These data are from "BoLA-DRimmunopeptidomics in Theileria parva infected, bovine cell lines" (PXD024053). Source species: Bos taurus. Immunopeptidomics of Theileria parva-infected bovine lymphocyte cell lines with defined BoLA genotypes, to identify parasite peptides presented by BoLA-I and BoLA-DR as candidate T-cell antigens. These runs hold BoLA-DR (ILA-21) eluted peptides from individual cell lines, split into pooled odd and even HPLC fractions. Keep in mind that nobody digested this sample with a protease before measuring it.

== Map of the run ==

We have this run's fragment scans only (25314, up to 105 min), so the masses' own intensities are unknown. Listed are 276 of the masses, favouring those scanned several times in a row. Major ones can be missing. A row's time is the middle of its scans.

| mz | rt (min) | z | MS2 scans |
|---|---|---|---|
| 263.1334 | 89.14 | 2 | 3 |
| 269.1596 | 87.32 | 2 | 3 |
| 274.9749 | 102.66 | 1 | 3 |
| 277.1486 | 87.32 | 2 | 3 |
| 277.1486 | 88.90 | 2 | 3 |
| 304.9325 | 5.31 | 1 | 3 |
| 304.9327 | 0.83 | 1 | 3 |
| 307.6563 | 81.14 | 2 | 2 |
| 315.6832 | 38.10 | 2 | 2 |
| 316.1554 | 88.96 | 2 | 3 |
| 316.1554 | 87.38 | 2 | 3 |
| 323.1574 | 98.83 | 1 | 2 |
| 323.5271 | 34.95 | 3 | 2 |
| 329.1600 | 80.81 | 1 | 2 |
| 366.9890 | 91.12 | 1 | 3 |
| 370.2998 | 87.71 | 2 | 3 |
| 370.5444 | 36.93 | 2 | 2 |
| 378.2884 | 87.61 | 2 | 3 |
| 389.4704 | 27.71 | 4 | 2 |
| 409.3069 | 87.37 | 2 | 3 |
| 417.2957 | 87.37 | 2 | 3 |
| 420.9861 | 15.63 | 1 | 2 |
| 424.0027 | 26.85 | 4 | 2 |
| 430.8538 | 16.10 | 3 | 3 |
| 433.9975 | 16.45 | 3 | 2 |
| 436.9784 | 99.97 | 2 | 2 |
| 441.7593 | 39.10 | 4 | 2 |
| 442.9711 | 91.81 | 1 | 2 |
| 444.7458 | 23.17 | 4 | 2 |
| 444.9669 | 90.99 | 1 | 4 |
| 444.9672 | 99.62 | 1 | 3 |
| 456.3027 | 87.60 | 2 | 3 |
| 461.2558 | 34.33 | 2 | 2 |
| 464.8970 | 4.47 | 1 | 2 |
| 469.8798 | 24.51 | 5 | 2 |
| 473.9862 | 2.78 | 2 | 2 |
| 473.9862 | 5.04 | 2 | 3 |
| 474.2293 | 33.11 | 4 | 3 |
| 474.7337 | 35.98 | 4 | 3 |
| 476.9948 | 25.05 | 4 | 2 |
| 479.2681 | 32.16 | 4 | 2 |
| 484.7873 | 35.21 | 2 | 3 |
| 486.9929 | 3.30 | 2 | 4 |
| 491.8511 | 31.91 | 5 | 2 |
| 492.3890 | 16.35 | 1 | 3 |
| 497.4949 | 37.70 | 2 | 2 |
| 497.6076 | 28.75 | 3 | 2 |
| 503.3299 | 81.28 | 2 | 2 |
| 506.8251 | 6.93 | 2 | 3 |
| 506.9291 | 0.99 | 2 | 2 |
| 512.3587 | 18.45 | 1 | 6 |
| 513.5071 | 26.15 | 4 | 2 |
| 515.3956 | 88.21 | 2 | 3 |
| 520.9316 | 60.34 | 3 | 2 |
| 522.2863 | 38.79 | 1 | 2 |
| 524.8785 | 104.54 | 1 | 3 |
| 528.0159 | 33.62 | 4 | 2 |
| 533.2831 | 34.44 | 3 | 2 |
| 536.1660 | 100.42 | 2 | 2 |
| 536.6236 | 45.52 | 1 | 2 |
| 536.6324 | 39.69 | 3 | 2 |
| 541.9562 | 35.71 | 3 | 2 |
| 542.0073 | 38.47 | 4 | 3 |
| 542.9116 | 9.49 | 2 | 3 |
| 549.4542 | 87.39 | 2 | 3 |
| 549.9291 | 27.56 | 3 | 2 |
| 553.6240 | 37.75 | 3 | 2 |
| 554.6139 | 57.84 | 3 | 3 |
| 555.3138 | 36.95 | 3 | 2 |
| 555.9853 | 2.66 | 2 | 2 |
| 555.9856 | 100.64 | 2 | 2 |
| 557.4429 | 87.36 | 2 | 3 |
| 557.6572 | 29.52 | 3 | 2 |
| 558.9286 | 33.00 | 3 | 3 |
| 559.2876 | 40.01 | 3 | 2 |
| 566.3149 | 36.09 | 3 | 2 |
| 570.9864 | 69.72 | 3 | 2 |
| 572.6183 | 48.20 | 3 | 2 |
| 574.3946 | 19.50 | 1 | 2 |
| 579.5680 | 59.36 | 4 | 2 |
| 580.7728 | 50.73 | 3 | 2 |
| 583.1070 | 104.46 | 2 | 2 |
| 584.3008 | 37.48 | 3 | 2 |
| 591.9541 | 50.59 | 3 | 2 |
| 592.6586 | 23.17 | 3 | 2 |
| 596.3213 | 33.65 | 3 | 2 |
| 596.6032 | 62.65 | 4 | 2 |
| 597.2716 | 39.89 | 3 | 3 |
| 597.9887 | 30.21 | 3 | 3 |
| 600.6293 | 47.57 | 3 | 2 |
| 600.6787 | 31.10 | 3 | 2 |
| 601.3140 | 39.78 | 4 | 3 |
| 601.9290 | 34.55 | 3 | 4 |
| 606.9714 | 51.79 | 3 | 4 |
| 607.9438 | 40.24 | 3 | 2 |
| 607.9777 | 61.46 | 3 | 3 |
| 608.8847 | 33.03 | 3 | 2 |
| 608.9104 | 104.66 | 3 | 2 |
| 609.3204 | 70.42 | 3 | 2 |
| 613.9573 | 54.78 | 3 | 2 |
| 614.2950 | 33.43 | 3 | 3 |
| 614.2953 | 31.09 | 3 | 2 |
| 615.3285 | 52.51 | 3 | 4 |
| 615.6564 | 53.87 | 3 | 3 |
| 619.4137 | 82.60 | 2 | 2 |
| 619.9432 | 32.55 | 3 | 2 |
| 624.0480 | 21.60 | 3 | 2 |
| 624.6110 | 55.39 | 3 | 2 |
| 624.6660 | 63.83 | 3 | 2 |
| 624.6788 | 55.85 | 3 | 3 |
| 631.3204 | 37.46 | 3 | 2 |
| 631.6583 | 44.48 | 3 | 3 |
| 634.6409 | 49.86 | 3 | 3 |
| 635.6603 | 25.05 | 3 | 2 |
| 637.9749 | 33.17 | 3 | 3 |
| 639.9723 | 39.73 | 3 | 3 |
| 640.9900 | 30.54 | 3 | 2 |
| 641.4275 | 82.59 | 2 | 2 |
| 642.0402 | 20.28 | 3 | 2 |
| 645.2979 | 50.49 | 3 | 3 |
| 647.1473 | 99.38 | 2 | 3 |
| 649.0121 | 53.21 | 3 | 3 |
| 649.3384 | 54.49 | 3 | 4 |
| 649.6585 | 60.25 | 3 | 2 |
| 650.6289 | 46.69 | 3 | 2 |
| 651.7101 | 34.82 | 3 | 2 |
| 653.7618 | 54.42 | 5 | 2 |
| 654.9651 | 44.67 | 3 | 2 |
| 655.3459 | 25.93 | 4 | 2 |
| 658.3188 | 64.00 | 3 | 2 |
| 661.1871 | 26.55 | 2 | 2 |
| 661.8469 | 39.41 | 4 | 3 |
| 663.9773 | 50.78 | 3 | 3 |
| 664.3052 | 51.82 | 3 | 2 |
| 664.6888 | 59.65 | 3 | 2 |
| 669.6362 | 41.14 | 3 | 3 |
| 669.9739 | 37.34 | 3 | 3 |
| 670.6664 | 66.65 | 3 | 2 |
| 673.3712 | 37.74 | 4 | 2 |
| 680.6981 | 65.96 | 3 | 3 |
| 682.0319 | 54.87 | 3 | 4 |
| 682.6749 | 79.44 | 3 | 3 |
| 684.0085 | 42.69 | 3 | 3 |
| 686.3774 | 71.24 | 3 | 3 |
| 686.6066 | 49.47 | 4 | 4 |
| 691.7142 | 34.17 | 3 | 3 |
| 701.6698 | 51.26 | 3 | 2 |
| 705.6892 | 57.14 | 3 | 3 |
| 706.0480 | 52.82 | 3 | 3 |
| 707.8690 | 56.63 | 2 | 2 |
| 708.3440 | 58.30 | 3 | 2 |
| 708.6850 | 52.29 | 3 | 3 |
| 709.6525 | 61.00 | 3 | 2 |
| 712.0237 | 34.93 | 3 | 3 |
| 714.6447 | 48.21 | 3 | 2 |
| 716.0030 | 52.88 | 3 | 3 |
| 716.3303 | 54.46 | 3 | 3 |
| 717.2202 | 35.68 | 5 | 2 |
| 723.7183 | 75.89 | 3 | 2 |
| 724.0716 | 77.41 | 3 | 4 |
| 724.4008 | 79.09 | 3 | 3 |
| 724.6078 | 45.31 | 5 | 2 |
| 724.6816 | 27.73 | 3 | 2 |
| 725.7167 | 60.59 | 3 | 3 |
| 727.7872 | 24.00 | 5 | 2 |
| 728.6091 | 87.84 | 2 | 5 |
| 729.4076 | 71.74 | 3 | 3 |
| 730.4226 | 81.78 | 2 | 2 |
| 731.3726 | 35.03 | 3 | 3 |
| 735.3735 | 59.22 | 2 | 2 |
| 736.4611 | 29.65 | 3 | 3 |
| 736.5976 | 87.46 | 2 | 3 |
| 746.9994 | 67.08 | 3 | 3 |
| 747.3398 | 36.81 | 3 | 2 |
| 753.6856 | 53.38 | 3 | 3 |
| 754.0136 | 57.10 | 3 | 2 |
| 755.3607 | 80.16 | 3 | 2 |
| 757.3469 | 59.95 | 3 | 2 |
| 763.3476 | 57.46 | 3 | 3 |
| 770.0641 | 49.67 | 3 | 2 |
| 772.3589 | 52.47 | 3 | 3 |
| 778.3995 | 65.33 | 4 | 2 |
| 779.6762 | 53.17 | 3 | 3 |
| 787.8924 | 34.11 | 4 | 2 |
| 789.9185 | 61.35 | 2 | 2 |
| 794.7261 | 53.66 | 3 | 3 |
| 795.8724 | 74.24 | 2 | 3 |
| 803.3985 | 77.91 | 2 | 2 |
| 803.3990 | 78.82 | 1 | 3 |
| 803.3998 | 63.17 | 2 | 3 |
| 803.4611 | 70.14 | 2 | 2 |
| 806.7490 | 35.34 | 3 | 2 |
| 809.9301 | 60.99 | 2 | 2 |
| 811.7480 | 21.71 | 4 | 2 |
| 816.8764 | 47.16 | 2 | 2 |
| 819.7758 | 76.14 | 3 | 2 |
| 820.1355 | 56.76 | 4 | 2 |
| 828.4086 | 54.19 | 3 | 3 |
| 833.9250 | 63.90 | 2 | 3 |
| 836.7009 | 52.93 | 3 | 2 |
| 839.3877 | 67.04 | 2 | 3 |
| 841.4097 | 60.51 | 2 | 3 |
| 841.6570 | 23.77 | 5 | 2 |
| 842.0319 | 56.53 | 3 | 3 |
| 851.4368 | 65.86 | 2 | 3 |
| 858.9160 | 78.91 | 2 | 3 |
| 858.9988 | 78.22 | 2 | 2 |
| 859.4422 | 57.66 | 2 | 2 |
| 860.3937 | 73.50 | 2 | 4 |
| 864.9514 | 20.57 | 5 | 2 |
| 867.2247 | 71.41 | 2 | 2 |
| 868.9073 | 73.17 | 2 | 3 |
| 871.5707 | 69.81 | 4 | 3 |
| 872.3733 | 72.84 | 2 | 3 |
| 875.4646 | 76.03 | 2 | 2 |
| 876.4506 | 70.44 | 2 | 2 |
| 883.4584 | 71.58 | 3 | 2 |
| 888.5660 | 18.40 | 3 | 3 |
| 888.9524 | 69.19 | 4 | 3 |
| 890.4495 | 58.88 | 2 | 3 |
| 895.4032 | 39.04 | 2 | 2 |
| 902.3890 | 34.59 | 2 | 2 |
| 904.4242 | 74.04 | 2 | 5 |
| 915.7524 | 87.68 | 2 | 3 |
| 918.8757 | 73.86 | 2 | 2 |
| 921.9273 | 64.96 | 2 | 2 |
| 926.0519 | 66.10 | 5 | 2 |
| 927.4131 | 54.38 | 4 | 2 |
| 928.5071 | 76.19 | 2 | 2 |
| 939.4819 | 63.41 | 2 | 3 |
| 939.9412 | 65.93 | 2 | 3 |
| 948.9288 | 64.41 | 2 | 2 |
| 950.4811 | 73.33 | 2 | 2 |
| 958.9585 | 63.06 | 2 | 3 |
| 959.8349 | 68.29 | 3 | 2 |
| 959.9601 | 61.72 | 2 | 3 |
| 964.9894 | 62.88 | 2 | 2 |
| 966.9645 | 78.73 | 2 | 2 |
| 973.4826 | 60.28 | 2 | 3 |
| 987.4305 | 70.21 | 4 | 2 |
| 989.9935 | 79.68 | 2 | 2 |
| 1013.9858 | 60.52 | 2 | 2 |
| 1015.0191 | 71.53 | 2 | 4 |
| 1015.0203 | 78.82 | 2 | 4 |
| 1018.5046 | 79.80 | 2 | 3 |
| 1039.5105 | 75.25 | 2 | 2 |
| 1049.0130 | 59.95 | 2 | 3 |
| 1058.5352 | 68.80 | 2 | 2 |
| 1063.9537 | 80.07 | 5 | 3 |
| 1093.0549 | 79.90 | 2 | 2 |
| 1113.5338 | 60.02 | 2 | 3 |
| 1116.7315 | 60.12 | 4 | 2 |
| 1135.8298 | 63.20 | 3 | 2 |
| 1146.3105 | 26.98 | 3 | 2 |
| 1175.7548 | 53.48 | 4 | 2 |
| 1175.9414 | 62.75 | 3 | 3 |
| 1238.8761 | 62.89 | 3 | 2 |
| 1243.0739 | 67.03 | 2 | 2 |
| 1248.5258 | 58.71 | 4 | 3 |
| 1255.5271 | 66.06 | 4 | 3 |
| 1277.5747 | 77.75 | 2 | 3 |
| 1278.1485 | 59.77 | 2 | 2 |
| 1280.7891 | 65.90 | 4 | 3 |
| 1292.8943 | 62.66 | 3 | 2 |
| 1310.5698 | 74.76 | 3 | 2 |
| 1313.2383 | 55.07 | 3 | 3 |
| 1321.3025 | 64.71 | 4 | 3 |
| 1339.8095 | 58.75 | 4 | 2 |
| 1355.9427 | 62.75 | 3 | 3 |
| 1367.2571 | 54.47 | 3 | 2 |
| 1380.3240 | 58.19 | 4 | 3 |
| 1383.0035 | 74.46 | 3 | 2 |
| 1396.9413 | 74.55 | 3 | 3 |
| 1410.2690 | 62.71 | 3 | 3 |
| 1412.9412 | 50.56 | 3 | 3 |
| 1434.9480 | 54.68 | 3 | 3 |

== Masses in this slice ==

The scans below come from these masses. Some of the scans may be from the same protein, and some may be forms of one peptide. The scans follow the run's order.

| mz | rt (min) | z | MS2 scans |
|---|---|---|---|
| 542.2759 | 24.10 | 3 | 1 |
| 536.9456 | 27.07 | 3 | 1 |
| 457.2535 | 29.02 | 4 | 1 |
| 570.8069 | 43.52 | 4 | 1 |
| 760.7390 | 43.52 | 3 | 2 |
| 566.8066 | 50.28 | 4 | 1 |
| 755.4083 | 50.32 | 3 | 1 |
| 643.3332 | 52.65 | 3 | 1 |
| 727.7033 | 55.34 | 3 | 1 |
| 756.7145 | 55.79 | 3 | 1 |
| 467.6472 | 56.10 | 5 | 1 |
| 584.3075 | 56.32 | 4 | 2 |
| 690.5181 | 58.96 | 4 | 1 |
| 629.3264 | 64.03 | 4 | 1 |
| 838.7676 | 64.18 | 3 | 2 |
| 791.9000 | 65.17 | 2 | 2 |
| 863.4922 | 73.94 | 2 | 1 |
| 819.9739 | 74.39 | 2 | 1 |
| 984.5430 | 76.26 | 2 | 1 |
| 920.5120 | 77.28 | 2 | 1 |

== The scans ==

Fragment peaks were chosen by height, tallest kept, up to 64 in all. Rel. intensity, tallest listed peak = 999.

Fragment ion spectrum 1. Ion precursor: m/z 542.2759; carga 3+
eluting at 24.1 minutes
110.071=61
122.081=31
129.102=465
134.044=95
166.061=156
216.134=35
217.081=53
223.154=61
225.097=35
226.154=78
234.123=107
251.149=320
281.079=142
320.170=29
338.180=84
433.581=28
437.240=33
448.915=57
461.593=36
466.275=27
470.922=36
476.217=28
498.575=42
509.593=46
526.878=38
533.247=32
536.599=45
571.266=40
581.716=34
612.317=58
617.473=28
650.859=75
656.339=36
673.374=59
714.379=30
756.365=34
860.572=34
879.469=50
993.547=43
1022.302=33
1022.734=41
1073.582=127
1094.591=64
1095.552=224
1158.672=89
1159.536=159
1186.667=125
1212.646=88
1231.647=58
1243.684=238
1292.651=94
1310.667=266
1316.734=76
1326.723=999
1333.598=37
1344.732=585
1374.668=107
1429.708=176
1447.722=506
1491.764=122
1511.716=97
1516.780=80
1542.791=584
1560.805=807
Fragment ions:
- imm. H, 110.07
- y1, 134.04
- internal-SK, 216.13
- y2-CH4SO, 217.08
- a2, 223.15
- internal-HS, 225.10
- internal-KP, 226.15
- b2, 251.15
- y2, 281.08
- b3-H2O, 320.17
- b3, 338.18
- b4, 466.28
- precursor-NH3 3+, 536.60
- y10-H2O 2+, 571.27
- y13 2+, 756.37
- b9, 1073.58
- a10, 1158.67
- y10, 1159.54
- b10, 1186.67
- b11, 1243.68
- y12-CH4SO, 1310.67
- a12, 1316.73
- b12-H2O, 1326.72
- b12, 1344.73
- y12, 1374.67
- y13-CH4SO, 1447.72
- b13, 1491.76
- y13, 1511.72
Ranked matches:
* IHSKPPREQLGTM[+15.9949]D, probability 99%
Source protein: Cytochrome c oxidase subunit 8A, mitochondrial (COX8A, P14622)

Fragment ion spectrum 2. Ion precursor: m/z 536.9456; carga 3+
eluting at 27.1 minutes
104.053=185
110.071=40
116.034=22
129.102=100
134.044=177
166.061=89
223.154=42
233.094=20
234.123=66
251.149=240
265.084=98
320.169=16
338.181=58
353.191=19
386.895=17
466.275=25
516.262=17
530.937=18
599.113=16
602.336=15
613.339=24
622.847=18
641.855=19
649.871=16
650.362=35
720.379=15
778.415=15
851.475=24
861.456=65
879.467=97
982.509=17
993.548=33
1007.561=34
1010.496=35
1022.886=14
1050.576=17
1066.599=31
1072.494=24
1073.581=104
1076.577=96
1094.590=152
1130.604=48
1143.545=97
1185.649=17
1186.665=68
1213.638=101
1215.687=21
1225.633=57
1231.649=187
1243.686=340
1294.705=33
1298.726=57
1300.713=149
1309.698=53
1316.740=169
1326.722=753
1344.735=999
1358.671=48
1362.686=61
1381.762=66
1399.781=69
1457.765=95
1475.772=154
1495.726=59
Against scan 1, this peptide measures about 15.99 Da lighter. Shared peaks include that scan's b2, b3, b4, b9, b10, b11, b12 and y1. Moved by the same mass: that scan's b13 to 1475.77, y2 to 265.08, y10 to 1143.55, y12 to 1358.67, y13 to 1495.73.
Fragment ions:
- imm. M, 104.05
- imm. H, 110.07
- y1-H2O, 116.03
- y1, 134.04
- a2, 223.15
- internal-TM, 233.09
- b2, 251.15
- y2, 265.08
- b3-H2O, 320.17
- b3, 338.18
- internal-HSK, 353.19
- b4, 466.28
- precursor-H2O 3+, 530.94
- b11-H2O 2+, 613.34
- b9, 1073.58
- y10, 1143.55
- b10, 1186.67
- a11, 1215.69
- b11, 1243.69
- a12, 1316.74
- b12-H2O, 1326.72
- b12, 1344.74
- y12, 1358.67
- b13-H2O, 1457.77
- b13, 1475.77
- y13, 1495.73
Ranked matches:
* IHSKPPREQLGTMD, probability 99%
Source protein: Cytochrome c oxidase subunit 8A, mitochondrial (COX8A, P14622)

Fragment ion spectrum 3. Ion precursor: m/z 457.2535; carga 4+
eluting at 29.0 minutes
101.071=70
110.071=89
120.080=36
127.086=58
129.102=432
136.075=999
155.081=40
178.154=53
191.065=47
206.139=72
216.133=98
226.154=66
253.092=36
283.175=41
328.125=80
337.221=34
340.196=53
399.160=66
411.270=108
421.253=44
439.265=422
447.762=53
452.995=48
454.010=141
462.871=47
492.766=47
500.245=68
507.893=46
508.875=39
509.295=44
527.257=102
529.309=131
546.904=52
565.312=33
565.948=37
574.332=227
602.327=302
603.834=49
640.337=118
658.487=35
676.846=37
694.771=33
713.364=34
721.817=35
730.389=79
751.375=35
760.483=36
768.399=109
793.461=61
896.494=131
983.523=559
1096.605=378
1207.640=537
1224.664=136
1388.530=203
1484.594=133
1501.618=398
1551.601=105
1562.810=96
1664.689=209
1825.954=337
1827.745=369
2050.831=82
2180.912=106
Fragment ions:
- imm. Q, 101.07
- imm. H, 110.07
- a2, 127.09
- imm. Y, 136.08
- b2, 155.08
- y2, 191.07
- internal-SK, 216.13
- internal-PK, 226.15
- internal-HD, 253.09
- b3, 283.18
- y3, 328.13
- b4, 340.20
- y4, 399.16
- a5, 411.27
- b5-H2O, 421.25
- b5, 439.27
- precursor-NH3 4+, 453.00
- y5, 527.26
- a6, 574.33
- b6, 602.33
- y11-H2O 2+, 603.83
- y6, 640.34
- b7-NH3, 713.36
- b7, 730.39
- y7-NH3, 751.38
- y7, 768.40
- y8, 896.49
- y9, 983.52
- y10, 1096.61
- y11-NH3, 1207.64
- y11, 1224.66
Ranked matches:
* GPKGVYQISKQIKAHDG, probability 99%
Source protein: Echinoderm microtubule-associated protein-like 4 (EML4, A0AAA9S0H3)

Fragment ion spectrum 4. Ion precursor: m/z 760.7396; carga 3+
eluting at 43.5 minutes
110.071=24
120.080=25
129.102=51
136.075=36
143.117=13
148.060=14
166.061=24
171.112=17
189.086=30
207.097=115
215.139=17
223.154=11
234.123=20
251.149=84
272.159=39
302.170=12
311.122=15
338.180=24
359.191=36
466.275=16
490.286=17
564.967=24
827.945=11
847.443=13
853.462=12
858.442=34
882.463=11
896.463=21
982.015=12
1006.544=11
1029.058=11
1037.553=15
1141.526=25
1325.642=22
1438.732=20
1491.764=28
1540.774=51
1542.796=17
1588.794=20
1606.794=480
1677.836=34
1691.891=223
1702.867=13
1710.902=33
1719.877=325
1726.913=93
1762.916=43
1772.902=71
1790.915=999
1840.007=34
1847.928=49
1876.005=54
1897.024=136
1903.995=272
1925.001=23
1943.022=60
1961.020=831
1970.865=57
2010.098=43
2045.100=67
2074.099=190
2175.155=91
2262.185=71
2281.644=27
Relative to scan 1, this peptide measures about 655.39 Da heavier. The peaks in common include scan 1's b2, b3, b4 and b13.
Fragment ions:
- imm. H, 110.07
- internal-LG-CO, 143.12
- internal-LG, 171.11
- y2-H2O, 189.09
- y2, 207.10
- internal-LT, 215.14
- a2, 223.15
- b2, 251.15
- internal-LGT, 272.16
- y3-H2O, 302.17
- b3, 338.18
- y4-H2O, 359.19
- b4, 466.28
- y5, 490.29
- b19 2+, 1037.55
- b13, 1491.76
- b14-CH4SO, 1542.80
- b14-H2O, 1588.79
- b14, 1606.79
- a15, 1691.89
- b15, 1719.88
- b16-CH4SO, 1726.91
- a16, 1762.92
- b16-H2O, 1772.90
- b16, 1790.92
- b17-CH4SO, 1840.01
- a17, 1876.01
- b18-CH4SO, 1897.02
- b17, 1904.00
- y18-H2O, 1925.00
- y18, 1943.02
- b18, 1961.02
- b19-CH4SO, 2010.10
- b19, 2074.10
- b20, 2175.16
Ranked matches:
* IHSKPPREQLGTM[+15.9949]DIAIGLTS, probability 98%
Source protein: Cytochrome c oxidase subunit 8A, mitochondrial (COX8A, P14622)

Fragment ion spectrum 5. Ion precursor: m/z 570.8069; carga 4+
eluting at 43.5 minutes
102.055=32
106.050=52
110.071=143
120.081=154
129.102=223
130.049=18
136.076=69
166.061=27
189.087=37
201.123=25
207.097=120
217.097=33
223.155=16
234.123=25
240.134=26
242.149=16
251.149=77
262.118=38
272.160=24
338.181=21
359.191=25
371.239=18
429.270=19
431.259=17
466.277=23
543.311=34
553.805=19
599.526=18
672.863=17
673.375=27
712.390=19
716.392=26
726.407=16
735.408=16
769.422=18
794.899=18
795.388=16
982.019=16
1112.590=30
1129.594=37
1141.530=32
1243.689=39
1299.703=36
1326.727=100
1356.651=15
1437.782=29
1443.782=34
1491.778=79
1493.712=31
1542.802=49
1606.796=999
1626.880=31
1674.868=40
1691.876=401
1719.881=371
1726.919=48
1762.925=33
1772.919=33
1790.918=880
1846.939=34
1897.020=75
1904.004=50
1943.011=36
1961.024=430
The same neutral mass as scan 4, in a different charge state and at about the same time. Shared peaks include that scan's b13, b14, b15, b16, b17, b18, y2 and y18.
Fragment ions:
- imm. E, 102.06
- y1, 106.05
- imm. H, 110.07
- y2-H2O, 189.09
- y2, 207.10
- a2, 223.16
- internal-QL, 242.15
- b2, 251.15
- internal-LGT, 272.16
- b3, 338.18
- y4-H2O, 359.19
- b4, 466.28
- y6-H2O, 543.31
- b14-H2O 2+, 794.90
- b14-NH3 2+, 795.39
- b11, 1243.69
- b12-H2O, 1326.73
- b13, 1491.78
- b14-CH4SO, 1542.80
- b14, 1606.80
- a15, 1691.88
- b15, 1719.88
- b16-CH4SO, 1726.92
- a16, 1762.93
- b16-H2O, 1772.92
- b16, 1790.92
- b18-CH4SO, 1897.02
- b17, 1904.00
- y18, 1943.01
- b18, 1961.02
Ranked matches:
* IHSKPPREQLGTM[+15.9949]DIAIGLTS, probability 99%
Source protein: Cytochrome c oxidase subunit 8A, mitochondrial (COX8A, P14622)

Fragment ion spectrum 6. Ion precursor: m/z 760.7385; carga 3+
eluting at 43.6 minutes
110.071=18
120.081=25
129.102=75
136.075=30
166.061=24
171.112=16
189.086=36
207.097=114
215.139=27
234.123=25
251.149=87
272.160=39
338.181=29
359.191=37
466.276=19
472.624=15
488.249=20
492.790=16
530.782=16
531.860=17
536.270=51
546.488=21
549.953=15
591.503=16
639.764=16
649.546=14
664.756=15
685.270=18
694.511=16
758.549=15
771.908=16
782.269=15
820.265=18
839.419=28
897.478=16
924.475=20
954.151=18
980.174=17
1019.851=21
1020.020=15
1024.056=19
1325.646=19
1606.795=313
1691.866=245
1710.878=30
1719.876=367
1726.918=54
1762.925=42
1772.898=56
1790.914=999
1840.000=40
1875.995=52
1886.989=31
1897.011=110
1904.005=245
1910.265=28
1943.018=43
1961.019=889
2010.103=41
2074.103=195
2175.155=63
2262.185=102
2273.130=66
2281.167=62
Same precursor as scan 4 and at about the same time. The peaks in common include scan 4's b15, b16, b17, b18, b19, b20, y2 and y18.
Fragment ions:
- imm. H, 110.07
- internal-LG, 171.11
- y2-H2O, 189.09
- y2, 207.10
- internal-LT, 215.14
- b2, 251.15
- internal-LGT, 272.16
- b3, 338.18
- y4-H2O, 359.19
- b4, 466.28
- b14, 1606.80
- b15, 1719.88
- b16-CH4SO, 1726.92
- a16, 1762.93
- b16-H2O, 1772.90
- b16, 1790.91
- b17-CH4SO, 1840.00
- a17, 1876.00
- b18-CH4SO, 1897.01
- b17, 1904.01
- y18, 1943.02
- b18, 1961.02
- b19-CH4SO, 2010.10
- b19, 2074.10
- b20, 2175.16
Ranked matches:
* IHSKPPREQLGTM[+15.9949]DIAIGLTS, probability 99%
Source protein: Cytochrome c oxidase subunit 8A, mitochondrial (COX8A, P14622)

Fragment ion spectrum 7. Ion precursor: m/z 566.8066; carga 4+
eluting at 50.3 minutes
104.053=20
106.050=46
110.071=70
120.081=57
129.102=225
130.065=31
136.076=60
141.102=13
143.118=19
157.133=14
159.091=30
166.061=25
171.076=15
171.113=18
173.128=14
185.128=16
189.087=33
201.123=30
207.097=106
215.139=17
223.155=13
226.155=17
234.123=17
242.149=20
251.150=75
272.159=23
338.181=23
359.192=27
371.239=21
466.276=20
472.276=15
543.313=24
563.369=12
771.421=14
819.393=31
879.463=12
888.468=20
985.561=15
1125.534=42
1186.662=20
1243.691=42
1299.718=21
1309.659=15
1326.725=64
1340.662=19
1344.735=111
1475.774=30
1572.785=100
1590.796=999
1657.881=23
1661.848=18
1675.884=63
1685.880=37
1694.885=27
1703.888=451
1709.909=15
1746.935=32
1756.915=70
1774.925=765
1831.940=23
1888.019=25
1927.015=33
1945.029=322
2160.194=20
Compared with scan 6, this peptide measures about 16.00 Da lighter. Recurring here: that scan's b2, b3, b4 and y2. Shifted by that mass: scan 6's b14 to 1590.80, b15 to 1703.89, b16 to 1774.93, b17 to 1888.02, b18 to 1945.03.
Fragment ions:
- imm. M, 104.05
- y1, 106.05
- imm. H, 110.07
- internal-LG-CO, 143.12
- internal-IA-CO, 157.13
- internal-LG, 171.11
- internal-IA, 185.13
- y2-H2O, 189.09
- y2, 207.10
- internal-LT, 215.14
- a2, 223.16
- internal-KP, 226.16
- internal-QL, 242.15
- b2, 251.15
- internal-LGT, 272.16
- b3, 338.18
- y4-H2O, 359.19
- b4, 466.28
- y5-H2O, 472.28
- y6-H2O, 543.31
- y8-H2O, 771.42
- b10, 1186.66
- b11, 1243.69
- b12-H2O, 1326.73
- b12, 1344.74
- b13, 1475.77
- b14-H2O, 1572.79
- b14, 1590.80
- a15, 1675.88
- b15-H2O, 1685.88
- b15, 1703.89
- a16, 1746.94
- b16-H2O, 1756.92
- b16, 1774.93
- b17, 1888.02
- y18, 1927.02
- b18, 1945.03
Ranked matches:
* IHSKPPREQLGTMDIAIGLTS, probability 99%
Source protein: Cytochrome c oxidase subunit 8A, mitochondrial (COX8A, P14622)

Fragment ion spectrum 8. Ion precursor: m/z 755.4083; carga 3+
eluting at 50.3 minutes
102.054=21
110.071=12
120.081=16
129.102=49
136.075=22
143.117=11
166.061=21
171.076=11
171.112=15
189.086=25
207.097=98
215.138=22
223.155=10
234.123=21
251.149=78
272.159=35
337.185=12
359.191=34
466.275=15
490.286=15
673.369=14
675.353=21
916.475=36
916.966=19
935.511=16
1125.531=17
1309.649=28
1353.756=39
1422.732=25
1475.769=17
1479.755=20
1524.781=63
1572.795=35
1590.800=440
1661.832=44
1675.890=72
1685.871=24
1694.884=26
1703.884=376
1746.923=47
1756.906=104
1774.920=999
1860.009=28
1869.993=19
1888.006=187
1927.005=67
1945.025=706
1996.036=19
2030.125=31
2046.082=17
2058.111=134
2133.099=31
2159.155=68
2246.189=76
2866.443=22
Same neutral mass as scan 7, in a different charge state and at about the same time. The peaks in common include scan 7's b4, b13, b14, b15, b16, b17, b18 and y2.
Fragment ions:
- imm. E, 102.05
- imm. H, 110.07
- internal-LG-CO, 143.12
- internal-LG, 171.11
- y2-H2O, 189.09
- y2, 207.10
- internal-LT, 215.14
- a2, 223.16
- b2, 251.15
- internal-LGT, 272.16
- y4-H2O, 359.19
- b4, 466.28
- y5, 490.29
- b13, 1475.77
- b14-H2O, 1572.80
- b14, 1590.80
- a15, 1675.89
- b15-H2O, 1685.87
- b15, 1703.88
- a16, 1746.92
- b16-H2O, 1756.91
- b16, 1774.92
- a17, 1860.01
- b17-H2O, 1869.99
- b17, 1888.01
- b18, 1945.03
- y19-H2O, 1996.04
- a19, 2030.13
- b19, 2058.11
- y20-H2O, 2133.10
- b20, 2159.16
Ranked matches:
* IHSKPPREQLGTMDIAIGLTS, probability 99%
Source protein: Cytochrome c oxidase subunit 8A, mitochondrial (COX8A, P14622)

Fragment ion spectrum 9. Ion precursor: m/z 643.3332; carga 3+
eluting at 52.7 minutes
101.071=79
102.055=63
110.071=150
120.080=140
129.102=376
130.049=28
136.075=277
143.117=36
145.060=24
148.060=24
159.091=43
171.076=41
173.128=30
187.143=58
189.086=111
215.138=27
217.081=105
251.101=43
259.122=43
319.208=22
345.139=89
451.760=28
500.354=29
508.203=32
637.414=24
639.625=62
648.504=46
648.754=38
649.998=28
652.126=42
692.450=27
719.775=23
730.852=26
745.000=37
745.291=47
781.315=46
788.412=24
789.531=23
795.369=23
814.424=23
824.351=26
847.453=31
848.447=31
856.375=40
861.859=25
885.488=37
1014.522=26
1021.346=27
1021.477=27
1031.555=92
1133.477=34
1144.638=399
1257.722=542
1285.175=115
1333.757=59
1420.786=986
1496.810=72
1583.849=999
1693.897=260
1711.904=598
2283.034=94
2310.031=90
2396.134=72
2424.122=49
Fragment ions:
- imm. Q, 101.07
- imm. E, 102.06
- imm. Y, 136.08
- a2, 189.09
- b2, 217.08
- b3, 345.14
- y8 2+, 451.76
- b4, 508.20
- y14-H2O 2+, 847.45
- y8-NH3, 885.49
- y9-NH3, 1014.52
- y9, 1031.56
- y10, 1144.64
- y11, 1257.72
- y12, 1420.79
- y13, 1583.85
- y14-H2O, 1693.90
- y14, 1711.90
Ranked matches:
* SEQYYIIEVNARLSRS, probability 90%
Source protein: Multifunctional protein CAD (CAD, A0AAA9SJJ8)

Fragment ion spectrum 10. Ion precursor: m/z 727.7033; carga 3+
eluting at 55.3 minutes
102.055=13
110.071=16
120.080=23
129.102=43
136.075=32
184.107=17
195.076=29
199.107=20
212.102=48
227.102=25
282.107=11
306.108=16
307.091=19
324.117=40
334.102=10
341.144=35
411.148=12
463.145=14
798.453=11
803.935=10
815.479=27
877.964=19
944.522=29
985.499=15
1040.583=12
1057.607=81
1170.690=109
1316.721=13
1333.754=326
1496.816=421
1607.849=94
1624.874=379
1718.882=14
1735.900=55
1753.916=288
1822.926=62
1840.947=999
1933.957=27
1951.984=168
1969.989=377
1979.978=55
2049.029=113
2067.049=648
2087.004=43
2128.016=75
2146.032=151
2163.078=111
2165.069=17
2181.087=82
Fragment ions:
- imm. E, 102.06
- imm. Y, 136.08
- a2, 184.11
- b2-NH3, 195.08
- internal-PE-CO, 199.11
- b2, 212.10
- internal-PE, 227.10
- b3-NH3, 324.12
- b3, 341.14
- b4-NH3, 411.15
- y7-NH3, 798.45
- y13-H2O 2+, 803.94
- y7, 815.48
- y8, 944.52
- y16 2+, 985.50
- y9-NH3, 1040.58
- y9, 1057.61
- y10, 1170.69
- y11-NH3, 1316.72
- y11, 1333.75
- y12, 1496.82
- y13-NH3, 1607.85
- y13, 1624.87
- y14-H2O, 1735.90
- y14, 1753.92
- y15-H2O, 1822.93
- y15, 1840.95
- y16-H2O, 1951.98
- y16, 1969.99
- y17-H2O, 2049.03
- y17, 2067.05
- precursor, 2181.09
Ranked matches:
* NPESEQYYIIEVNARLSR, probability 99%
Source protein: Multifunctional protein CAD (CAD, A0AAA9SJJ8)

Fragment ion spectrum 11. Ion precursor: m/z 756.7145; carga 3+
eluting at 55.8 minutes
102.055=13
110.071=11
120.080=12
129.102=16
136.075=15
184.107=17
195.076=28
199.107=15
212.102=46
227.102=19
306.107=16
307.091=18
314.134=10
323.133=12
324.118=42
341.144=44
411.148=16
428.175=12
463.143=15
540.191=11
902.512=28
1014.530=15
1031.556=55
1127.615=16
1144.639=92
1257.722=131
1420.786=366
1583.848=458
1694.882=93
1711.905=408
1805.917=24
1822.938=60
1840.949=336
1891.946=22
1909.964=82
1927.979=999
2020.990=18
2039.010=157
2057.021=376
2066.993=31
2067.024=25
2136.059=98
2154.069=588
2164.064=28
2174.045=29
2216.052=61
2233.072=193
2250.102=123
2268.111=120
Compared with scan 10, the neutral mass is about 87.03 Da heavier. Recurring here: scan 10's b2 and b3. Moved by the same mass: that scan's y7 to 902.51 (y8 here), y8 to 1031.56 (y9 here), y9 to 1144.64 (y10 here), y10 to 1257.72 (y11 here), y11 to 1420.79 (y12 here).
Fragment ions:
- imm. E, 102.06
- imm. Y, 136.08
- a2, 184.11
- b2-NH3, 195.08
- internal-PE-CO, 199.11
- b2, 212.10
- internal-PE, 227.10
- internal-PES, 314.13
- b3-H2O, 323.13
- b3-NH3, 324.12
- b3, 341.14
- b4-NH3, 411.15
- b4, 428.18
- b5-NH3, 540.19
- y8, 902.51
- y9-NH3, 1014.53
- y9, 1031.56
- y10-NH3, 1127.62
- y10, 1144.64
- y11, 1257.72
- y12, 1420.79
- y13, 1583.85
- y14-NH3, 1694.88
- y14, 1711.91
- y15-H2O, 1822.94
- y15, 1840.95
- y16-H2O, 1909.96
- y16, 1927.98
- y17-H2O, 2039.01
- y17, 2057.02
- y18-H2O, 2136.06
- y18, 2154.07
- precursor, 2268.11
Ranked matches:
* NPESEQYYIIEVNARLSRS, probability 99%
Source protein: Multifunctional protein CAD (CAD, A0AAA9SJJ8)

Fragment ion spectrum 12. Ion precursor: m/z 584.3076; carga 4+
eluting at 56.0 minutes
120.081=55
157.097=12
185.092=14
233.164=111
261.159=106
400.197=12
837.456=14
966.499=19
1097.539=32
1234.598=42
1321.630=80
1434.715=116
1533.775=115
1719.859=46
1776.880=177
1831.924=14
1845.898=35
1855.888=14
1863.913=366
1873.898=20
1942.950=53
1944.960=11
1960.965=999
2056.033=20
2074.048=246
Fragment ions:
- imm. F, 120.08
- internal-PS-CO, 157.10
- internal-PS, 185.09
- a2, 233.16
- b2, 261.16
- y6, 837.46
- y7, 966.50
- y8, 1097.54
- y9, 1234.60
- y10, 1321.63
- y11, 1434.72
- y12, 1533.78
- y13, 1719.86
- y14, 1776.88
- y15-H2O, 1845.90
- y15, 1863.91
- y16-H2O, 1942.95
- y16, 1960.97
- y17-H2O, 2056.03
- y17, 2074.05
Ranked matches:
* FLLPSGWVLSHMENYKKRE, probability 99%
Source protein: Cytochrome c oxidase subunit 8A, mitochondrial (COX8A, P14622)

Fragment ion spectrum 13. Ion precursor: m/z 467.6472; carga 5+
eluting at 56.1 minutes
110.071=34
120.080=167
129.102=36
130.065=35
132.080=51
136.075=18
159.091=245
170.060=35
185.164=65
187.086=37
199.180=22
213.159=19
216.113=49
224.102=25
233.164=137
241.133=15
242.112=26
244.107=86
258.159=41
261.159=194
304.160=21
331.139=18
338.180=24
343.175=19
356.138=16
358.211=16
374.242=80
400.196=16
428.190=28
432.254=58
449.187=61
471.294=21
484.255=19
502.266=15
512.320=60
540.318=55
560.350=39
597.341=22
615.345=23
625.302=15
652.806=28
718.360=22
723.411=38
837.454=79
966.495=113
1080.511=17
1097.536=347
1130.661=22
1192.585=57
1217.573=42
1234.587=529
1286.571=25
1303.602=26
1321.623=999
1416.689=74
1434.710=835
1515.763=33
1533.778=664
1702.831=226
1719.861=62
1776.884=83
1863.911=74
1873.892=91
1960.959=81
Same neutral mass as scan 12, in a different charge state and at about the same time. Recurring here: scan 12's y9, y10, y11, y12, y13, y14, y15 and y16.
Fragment ions:
- imm. H, 110.07
- imm. F, 120.08
- imm. Y, 136.08
- imm. W, 159.09
- internal-VL-CO, 185.16
- internal-VL, 213.16
- internal-GW-CO, 216.11
- internal-PSG-H2O, 224.10
- a2, 233.16
- internal-PSG, 242.11
- internal-GW, 244.11
- b2, 261.16
- y2, 304.16
- internal-SGW, 331.14
- internal-LSH, 338.18
- internal-GWV, 343.18
- internal-SHM, 356.14
- b3, 374.24
- internal-PSGW, 428.19
- y3, 432.25
- b4, 471.29
- b5-H2O, 540.32
- y4, 560.35
- b6-H2O, 597.34
- b6, 615.35
- y10-NH3 2+, 652.81
- y5, 723.41
- y6, 837.45
- y7, 966.50
- y8-NH3, 1080.51
- y8, 1097.54
- y9-NH3, 1217.57
- y9, 1234.59
- y10, 1321.62
- y11-H2O, 1416.69
- y11, 1434.71
- y12-H2O, 1515.76
- y12, 1533.78
- y13-NH3, 1702.83
- y13, 1719.86
- y14, 1776.88
- y15, 1863.91
- y16, 1960.96
Ranked matches:
* FLLPSGWVLSHMENYKKRE, probability 99%
Source protein: Cytochrome c oxidase subunit 8A, mitochondrial (COX8A, P14622)

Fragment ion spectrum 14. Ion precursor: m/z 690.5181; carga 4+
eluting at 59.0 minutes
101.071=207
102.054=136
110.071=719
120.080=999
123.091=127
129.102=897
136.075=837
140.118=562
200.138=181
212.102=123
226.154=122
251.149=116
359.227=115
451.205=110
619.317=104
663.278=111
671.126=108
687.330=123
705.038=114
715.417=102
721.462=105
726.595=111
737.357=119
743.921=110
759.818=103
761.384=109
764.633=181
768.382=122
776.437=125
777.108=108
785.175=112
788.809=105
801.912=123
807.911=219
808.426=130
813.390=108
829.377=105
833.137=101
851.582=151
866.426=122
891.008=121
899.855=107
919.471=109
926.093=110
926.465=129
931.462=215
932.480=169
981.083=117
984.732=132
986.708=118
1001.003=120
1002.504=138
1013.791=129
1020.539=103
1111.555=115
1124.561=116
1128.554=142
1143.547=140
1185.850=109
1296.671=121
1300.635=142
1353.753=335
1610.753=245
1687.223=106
Fragment ions: no assignments
Ranked matches: unassigned

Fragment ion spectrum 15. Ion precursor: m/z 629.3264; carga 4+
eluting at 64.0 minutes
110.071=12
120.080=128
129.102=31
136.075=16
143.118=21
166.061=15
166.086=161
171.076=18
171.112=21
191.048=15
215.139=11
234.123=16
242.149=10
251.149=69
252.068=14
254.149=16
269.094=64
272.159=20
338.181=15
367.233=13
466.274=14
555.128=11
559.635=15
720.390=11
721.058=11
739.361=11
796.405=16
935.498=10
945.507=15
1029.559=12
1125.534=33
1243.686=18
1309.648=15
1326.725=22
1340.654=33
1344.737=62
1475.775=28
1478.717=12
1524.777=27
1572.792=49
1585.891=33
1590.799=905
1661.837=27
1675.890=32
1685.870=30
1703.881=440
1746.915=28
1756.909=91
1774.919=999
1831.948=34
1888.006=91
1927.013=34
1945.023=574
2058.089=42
Against scan 8, the neutral mass is about 250.07 Da heavier. Recurring here: scan 8's b2, b4, b13, b14, b15, b16, b17 and b18.
Fragment ions:
- imm. H, 110.07
- imm. F, 120.08
- internal-LG-CO, 143.12
- y1, 166.09
- internal-LG, 171.11
- internal-SC, 191.05
- internal-LT, 215.14
- internal-QL, 242.15
- b2, 251.15
- internal-LGT-H2O, 254.15
- y2, 269.09
- internal-LGT, 272.16
- b3, 338.18
- b4, 466.27
- b20 3+, 720.39
- b17-H2O 2+, 935.50
- b19 2+, 1029.56
- b11, 1243.69
- b12-H2O, 1326.73
- b12, 1344.74
- b13, 1475.78
- b14-H2O, 1572.79
- b14, 1590.80
- a15, 1675.89
- b15-H2O, 1685.87
- b15, 1703.88
- a16, 1746.92
- b16-H2O, 1756.91
- b16, 1774.92
- b17, 1888.01
- b18-H2O, 1927.01
- b18, 1945.02
Ranked matches:
* IHSKPPREQLGTMDIAIGLTSCF, probability 99%
Source protein: Cytochrome c oxidase subunit 8A, mitochondrial (COX8A, P14622)

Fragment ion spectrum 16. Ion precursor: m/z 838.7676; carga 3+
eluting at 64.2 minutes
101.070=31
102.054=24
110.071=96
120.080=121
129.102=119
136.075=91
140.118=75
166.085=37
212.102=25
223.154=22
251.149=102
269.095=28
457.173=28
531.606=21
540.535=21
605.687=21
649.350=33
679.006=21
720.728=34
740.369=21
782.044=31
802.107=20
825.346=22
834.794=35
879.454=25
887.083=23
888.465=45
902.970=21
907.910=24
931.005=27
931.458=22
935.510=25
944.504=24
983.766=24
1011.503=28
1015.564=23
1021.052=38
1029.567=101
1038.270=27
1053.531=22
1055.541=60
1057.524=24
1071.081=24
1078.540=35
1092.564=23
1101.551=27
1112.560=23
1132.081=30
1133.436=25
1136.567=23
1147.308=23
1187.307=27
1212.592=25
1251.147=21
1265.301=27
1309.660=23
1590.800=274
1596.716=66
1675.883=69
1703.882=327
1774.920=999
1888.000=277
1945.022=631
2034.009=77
Same neutral mass as scan 15, in a different charge state and at about the same time. The peaks in common include scan 15's b2, b14, b15, b16, b17, b18, y1 and y2.
Fragment ions:
- imm. Q, 101.07
- imm. E, 102.05
- imm. H, 110.07
- imm. F, 120.08
- y1, 166.09
- a2, 223.15
- b2, 251.15
- y2, 269.10
- y4, 457.17
- y7, 740.37
- b16-NH3 2+, 879.45
- b17 2+, 944.50
- b19-NH3 2+, 1021.05
- b20-H2O 2+, 1071.08
- b14, 1590.80
- a15, 1675.88
- b15, 1703.88
- b16, 1774.92
- b17, 1888.00
- b18, 1945.02
Ranked matches:
* IHSKPPREQLGTMDIAIGLTSCF, probability 90%
Source protein: Cytochrome c oxidase subunit 8A, mitochondrial (COX8A, P14622)

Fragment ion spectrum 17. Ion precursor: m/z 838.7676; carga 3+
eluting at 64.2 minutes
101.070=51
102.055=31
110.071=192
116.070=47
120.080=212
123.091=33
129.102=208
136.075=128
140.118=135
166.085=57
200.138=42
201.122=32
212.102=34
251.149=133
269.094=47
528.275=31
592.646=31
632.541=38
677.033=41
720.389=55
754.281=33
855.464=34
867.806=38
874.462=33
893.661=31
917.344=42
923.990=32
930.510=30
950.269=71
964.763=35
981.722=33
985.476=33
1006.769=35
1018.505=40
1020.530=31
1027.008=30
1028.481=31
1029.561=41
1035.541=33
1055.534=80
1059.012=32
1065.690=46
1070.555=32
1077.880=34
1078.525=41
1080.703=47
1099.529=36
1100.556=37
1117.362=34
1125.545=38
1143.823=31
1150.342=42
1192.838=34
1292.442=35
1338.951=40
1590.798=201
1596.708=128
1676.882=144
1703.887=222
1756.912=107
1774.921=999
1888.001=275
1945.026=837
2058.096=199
Same precursor as scan 16 and at about the same time. The peaks in common include that scan's b2, b14, b15, b16, b17, b18, y1 and y2.
Fragment ions:
- imm. Q, 101.07
- imm. E, 102.06
- imm. H, 110.07
- imm. F, 120.08
- y1, 166.09
- b2, 251.15
- y2, 269.09
- b19 2+, 1029.56
- b14, 1590.80
- b15, 1703.89
- b16-H2O, 1756.91
- b16, 1774.92
- b17, 1888.00
- b18, 1945.03
- b19, 2058.10
Ranked matches:
* IHSKPPREQLGTMDIAIGLTSCF, probability 90%
Source protein: Cytochrome c oxidase subunit 8A, mitochondrial (COX8A, P14622)

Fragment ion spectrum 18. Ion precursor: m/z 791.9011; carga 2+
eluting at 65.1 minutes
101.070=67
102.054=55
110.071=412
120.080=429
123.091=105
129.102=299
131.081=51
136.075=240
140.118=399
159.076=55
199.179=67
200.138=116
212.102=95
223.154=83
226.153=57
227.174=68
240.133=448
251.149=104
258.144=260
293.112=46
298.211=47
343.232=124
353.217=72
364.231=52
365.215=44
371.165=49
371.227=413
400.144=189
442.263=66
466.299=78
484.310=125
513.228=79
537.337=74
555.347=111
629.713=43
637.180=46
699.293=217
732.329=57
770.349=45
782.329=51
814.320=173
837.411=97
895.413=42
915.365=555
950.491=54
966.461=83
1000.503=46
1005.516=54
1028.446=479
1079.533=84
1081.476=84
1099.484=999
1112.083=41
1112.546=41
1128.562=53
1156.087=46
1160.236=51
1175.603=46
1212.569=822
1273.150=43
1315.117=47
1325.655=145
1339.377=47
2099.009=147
Fragment ions:
- imm. E, 102.05
- imm. H, 110.07
- a2, 131.08
- b2, 159.08
- internal-II-CO, 199.18
- internal-LH-CO, 223.15
- internal-II, 227.17
- b3-H2O, 240.13
- internal-LH, 251.15
- b3, 258.14
- internal-IIA, 298.21
- a4, 343.23
- b4-H2O, 353.22
- b4, 371.23
- y3, 400.14
- b5-H2O, 466.30
- b5, 484.31
- y4, 513.23
- b6-H2O, 537.34
- b6, 555.35
- y6, 699.29
- y7, 814.32
- y8, 915.37
- y9, 1028.45
- y10-H2O, 1081.48
- y10, 1099.48
- y11, 1212.57
- y12, 1325.66
Ranked matches:
* ASVIIALTDGELHED, probability 99%
Source protein: Anthrax toxin receptor (ANTXR1, A0A3Q1MVZ0)

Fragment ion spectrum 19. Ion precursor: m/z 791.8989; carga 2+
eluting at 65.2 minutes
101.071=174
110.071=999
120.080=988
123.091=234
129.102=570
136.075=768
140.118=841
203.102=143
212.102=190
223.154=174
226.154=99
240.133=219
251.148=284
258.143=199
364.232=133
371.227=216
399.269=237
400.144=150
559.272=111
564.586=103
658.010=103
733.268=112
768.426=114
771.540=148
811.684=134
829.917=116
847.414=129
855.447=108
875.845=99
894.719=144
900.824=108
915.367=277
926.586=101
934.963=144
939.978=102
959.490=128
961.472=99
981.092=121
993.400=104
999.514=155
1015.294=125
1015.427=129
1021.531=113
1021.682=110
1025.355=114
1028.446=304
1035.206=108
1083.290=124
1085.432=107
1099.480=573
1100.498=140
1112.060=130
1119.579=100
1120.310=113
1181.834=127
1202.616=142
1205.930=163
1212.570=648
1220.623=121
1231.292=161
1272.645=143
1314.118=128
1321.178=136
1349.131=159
Same precursor as scan 18 and at about the same time. Recurring here: scan 18's b3, b4, y3, y8, y9, y10 and y11.
Fragment ions:
- imm. H, 110.07
- b3-H2O, 240.13
- b3, 258.14
- b4, 371.23
- y3, 400.14
- y8, 915.37
- y9, 1028.45
- y10, 1099.48
- y11, 1212.57
Ranked matches:
* ASVIIALTDGELHED, probability 90%
Source protein: Anthrax toxin receptor (ANTXR1, A0A3Q1MVZ0)

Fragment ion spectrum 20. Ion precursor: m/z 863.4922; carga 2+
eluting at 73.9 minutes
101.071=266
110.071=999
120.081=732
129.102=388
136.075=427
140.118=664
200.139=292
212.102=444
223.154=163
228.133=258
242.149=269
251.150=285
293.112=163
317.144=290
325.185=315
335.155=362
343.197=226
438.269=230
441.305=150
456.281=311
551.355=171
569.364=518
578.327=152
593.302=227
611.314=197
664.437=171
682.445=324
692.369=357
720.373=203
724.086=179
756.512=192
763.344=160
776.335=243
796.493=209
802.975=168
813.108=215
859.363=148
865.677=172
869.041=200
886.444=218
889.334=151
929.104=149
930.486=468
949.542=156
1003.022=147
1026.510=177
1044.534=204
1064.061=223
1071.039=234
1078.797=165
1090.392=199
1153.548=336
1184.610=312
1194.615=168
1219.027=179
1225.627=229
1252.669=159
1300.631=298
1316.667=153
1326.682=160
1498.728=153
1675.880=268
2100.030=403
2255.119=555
Fragment ions:
- imm. Q, 101.07
- b2, 242.15
- y3-H2O, 317.14
- b3-H2O, 325.19
- y3, 335.16
- b3, 343.20
- b4-H2O, 438.27
- internal-TLLI, 441.31
- b4, 456.28
- b5-H2O, 551.36
- b5, 569.36
- b6-H2O, 664.44
- b6, 682.45
- b7, 796.49
- y9, 930.49
- y10-H2O, 1026.51
- y10, 1044.53
Ranked matches:
* IQTLLINPNIATVQTS, probability 90%
Source protein: Multifunctional protein CAD (CAD, A0AAA9SJJ8)

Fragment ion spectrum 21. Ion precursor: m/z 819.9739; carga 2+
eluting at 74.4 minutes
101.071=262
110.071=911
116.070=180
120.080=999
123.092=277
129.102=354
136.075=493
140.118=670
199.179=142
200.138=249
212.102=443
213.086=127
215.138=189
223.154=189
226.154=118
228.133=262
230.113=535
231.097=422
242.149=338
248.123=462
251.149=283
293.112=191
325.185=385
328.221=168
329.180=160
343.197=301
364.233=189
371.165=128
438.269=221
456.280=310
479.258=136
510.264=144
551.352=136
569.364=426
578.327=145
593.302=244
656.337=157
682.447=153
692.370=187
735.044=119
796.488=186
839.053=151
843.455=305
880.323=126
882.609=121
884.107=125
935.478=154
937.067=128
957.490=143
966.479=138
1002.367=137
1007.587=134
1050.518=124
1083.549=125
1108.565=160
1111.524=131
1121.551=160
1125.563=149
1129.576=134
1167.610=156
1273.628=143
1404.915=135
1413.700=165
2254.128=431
Against scan 20, the neutral mass is about 87.04 Da lighter. Recurring here: scan 20's b2, b3, b4, b5, b6 and b7. Moved by the same mass: that scan's y3 to 248.12 (y2 here), y9 to 843.46 (y8 here), y10 to 957.49 (y9 here).
Fragment ions:
- imm. Q, 101.07
- y2-H2O, 230.11
- y2-NH3, 231.10
- b2, 242.15
- y2, 248.12
- b3-H2O, 325.19
- internal-TLL, 328.22
- y3-H2O, 329.18
- b3, 343.20
- b4-H2O, 438.27
- b4, 456.28
- b5-H2O, 551.35
- b5, 569.36
- b6, 682.45
- b7, 796.49
- y8, 843.46
- y9, 957.49
- b9, 1007.59
Ranked matches:
* IQTLLINPNIATVQT, probability 99%
Source protein: Multifunctional protein CAD (CAD, A0AAA9SJJ8)

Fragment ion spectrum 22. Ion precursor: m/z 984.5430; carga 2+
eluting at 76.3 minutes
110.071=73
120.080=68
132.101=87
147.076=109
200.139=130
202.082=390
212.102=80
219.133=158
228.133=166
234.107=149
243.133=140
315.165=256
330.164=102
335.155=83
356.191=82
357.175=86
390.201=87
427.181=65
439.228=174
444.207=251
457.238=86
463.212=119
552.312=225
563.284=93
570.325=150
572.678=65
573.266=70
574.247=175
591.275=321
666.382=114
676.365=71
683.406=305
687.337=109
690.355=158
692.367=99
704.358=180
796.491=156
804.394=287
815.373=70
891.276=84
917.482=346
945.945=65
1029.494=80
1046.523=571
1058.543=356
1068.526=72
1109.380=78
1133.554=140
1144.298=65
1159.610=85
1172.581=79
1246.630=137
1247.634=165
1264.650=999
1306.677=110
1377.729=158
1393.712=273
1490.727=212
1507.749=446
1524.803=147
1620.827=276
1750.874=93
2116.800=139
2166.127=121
Fragment ions:
- y1, 147.08
- a2, 200.14
- b2, 228.13
- y2, 234.11
- y3, 335.16
- b3, 356.19
- b4-H2O, 439.23
- b4, 457.24
- y4, 463.21
- b5-H2O, 552.31
- b5, 570.33
- b6-NH3, 666.38
- b6, 683.41
- b7, 796.49
- y10, 1058.54
- y11, 1172.58
Ranked matches:
* NIQTLLINPNIATVQTSQ, probability 99%
Source protein: Multifunctional protein CAD (CAD, A0AAA9SJJ8)
Looks chimeric with: SNLEFIPVHNLENLESL (2+), giving y1 132.10, b2 202.08, y2 219.13, b3 315.17, b4 444.21, b5 591.28, b6 704.36, y9 1068.53, y11 1264.65, y12 1377.73, b12 1393.71, b13 1507.75, y13 1524.80, b14 1620.83

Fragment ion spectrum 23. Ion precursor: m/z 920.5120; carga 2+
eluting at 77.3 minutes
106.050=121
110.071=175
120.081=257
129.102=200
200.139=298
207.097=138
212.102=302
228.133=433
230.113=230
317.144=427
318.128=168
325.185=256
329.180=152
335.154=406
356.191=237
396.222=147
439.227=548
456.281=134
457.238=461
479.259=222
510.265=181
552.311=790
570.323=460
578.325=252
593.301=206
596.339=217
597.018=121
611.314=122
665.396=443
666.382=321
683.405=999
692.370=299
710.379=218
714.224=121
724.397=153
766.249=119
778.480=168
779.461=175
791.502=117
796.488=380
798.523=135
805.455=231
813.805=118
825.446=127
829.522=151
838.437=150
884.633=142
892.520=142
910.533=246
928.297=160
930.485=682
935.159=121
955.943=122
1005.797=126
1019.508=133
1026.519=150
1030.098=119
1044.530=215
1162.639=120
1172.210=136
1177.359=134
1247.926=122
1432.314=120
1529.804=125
Against scan 20, the neutral mass is about 114.04 Da heavier. The peaks in common include that scan's y3, y9 and y10. Moved by the same mass: that scan's b2 to 356.19 (b3 here), b3 to 457.24 (b4 here), b4 to 570.32 (b5 here), b5 to 683.41 (b6 here), b6 to 796.49 (b7 here).
Fragment ions:
- y1, 106.05
- a2, 200.14
- y2, 207.10
- internal-NP, 212.10
- b2, 228.13
- internal-QT, 230.11
- y3-H2O, 317.14
- y3-NH3, 318.13
- internal-INP, 325.19
- internal-TVQ, 329.18
- y3, 335.15
- b3, 356.19
- internal-PNIA, 396.22
- b4-H2O, 439.23
- internal-IQTL, 456.28
- b4, 457.24
- b5-H2O, 552.31
- b5, 570.32
- internal-PNIATV, 596.34
- b6-H2O, 665.40
- b6-NH3, 666.38
- b6, 683.41
- b7-H2O, 778.48
- b7-NH3, 779.46
- b7, 796.49
- b8-H2O, 892.52
- b8, 910.53
- y9, 930.49
- y10-H2O, 1026.52
- y10, 1044.53
Ranked matches:
* NIQTLLINPNIATVQTS, probability 99%
Source protein: Multifunctional protein CAD (CAD, A0AAA9SJJ8)

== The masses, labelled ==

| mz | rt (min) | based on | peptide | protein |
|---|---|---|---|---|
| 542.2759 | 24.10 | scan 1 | IHSKPPREQLGTM[+15.9949]D | COX8A |
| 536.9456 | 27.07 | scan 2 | IHSKPPREQLGTMD | COX8A |
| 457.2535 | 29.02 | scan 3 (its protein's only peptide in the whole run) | GPKGVYQISKQIKAHDG | EML4 (rests on one peptide) |
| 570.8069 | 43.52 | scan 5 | IHSKPPREQLGTM[+15.9949]DIAIGLTS | COX8A |
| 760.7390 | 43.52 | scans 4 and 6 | IHSKPPREQLGTM[+15.9949]DIAIGLTS | COX8A |
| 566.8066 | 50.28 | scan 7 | IHSKPPREQLGTMDIAIGLTS | COX8A |
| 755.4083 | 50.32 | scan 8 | IHSKPPREQLGTMDIAIGLTS | COX8A |
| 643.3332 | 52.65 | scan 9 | SEQYYIIEVNARLSRS | CAD |
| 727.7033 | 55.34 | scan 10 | NPESEQYYIIEVNARLSR | CAD |
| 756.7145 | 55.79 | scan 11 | NPESEQYYIIEVNARLSRS | CAD |
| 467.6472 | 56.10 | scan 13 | FLLPSGWVLSHMENYKKRE | COX8A |
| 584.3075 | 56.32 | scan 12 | FLLPSGWVLSHMENYKKRE | COX8A |
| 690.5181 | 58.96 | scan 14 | no label | - |
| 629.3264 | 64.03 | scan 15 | IHSKPPREQLGTMDIAIGLTSCF | COX8A |
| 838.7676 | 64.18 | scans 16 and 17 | IHSKPPREQLGTMDIAIGLTSCF | COX8A |
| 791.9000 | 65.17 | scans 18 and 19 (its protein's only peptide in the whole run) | ASVIIALTDGELHED | ANTXR1 (rests on one peptide) |
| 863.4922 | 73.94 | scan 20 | IQTLLINPNIATVQTS | CAD |
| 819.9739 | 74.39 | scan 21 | IQTLLINPNIATVQT | CAD |
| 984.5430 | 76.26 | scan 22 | NIQTLLINPNIATVQTSQ | CAD |
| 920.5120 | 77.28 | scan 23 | NIQTLLINPNIATVQTS | CAD |

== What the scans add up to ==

- Scans 1, 2, 4, 5, 6, 7, 8, 12, 13, 15, 16 and 17: 4 peptides of Cytochrome c oxidase subunit 8A, mitochondrial (COX8A, P14622). These scans cover residues 26-48 and 51-69 of its 69 residues.
- Scans 9, 10, 11, 20, 21, 22 and 23: 7 peptides of Multifunctional protein CAD (CAD, A0AAA9SJJ8). These scans cover residues 433-450 and 678-696 of its 2248 residues.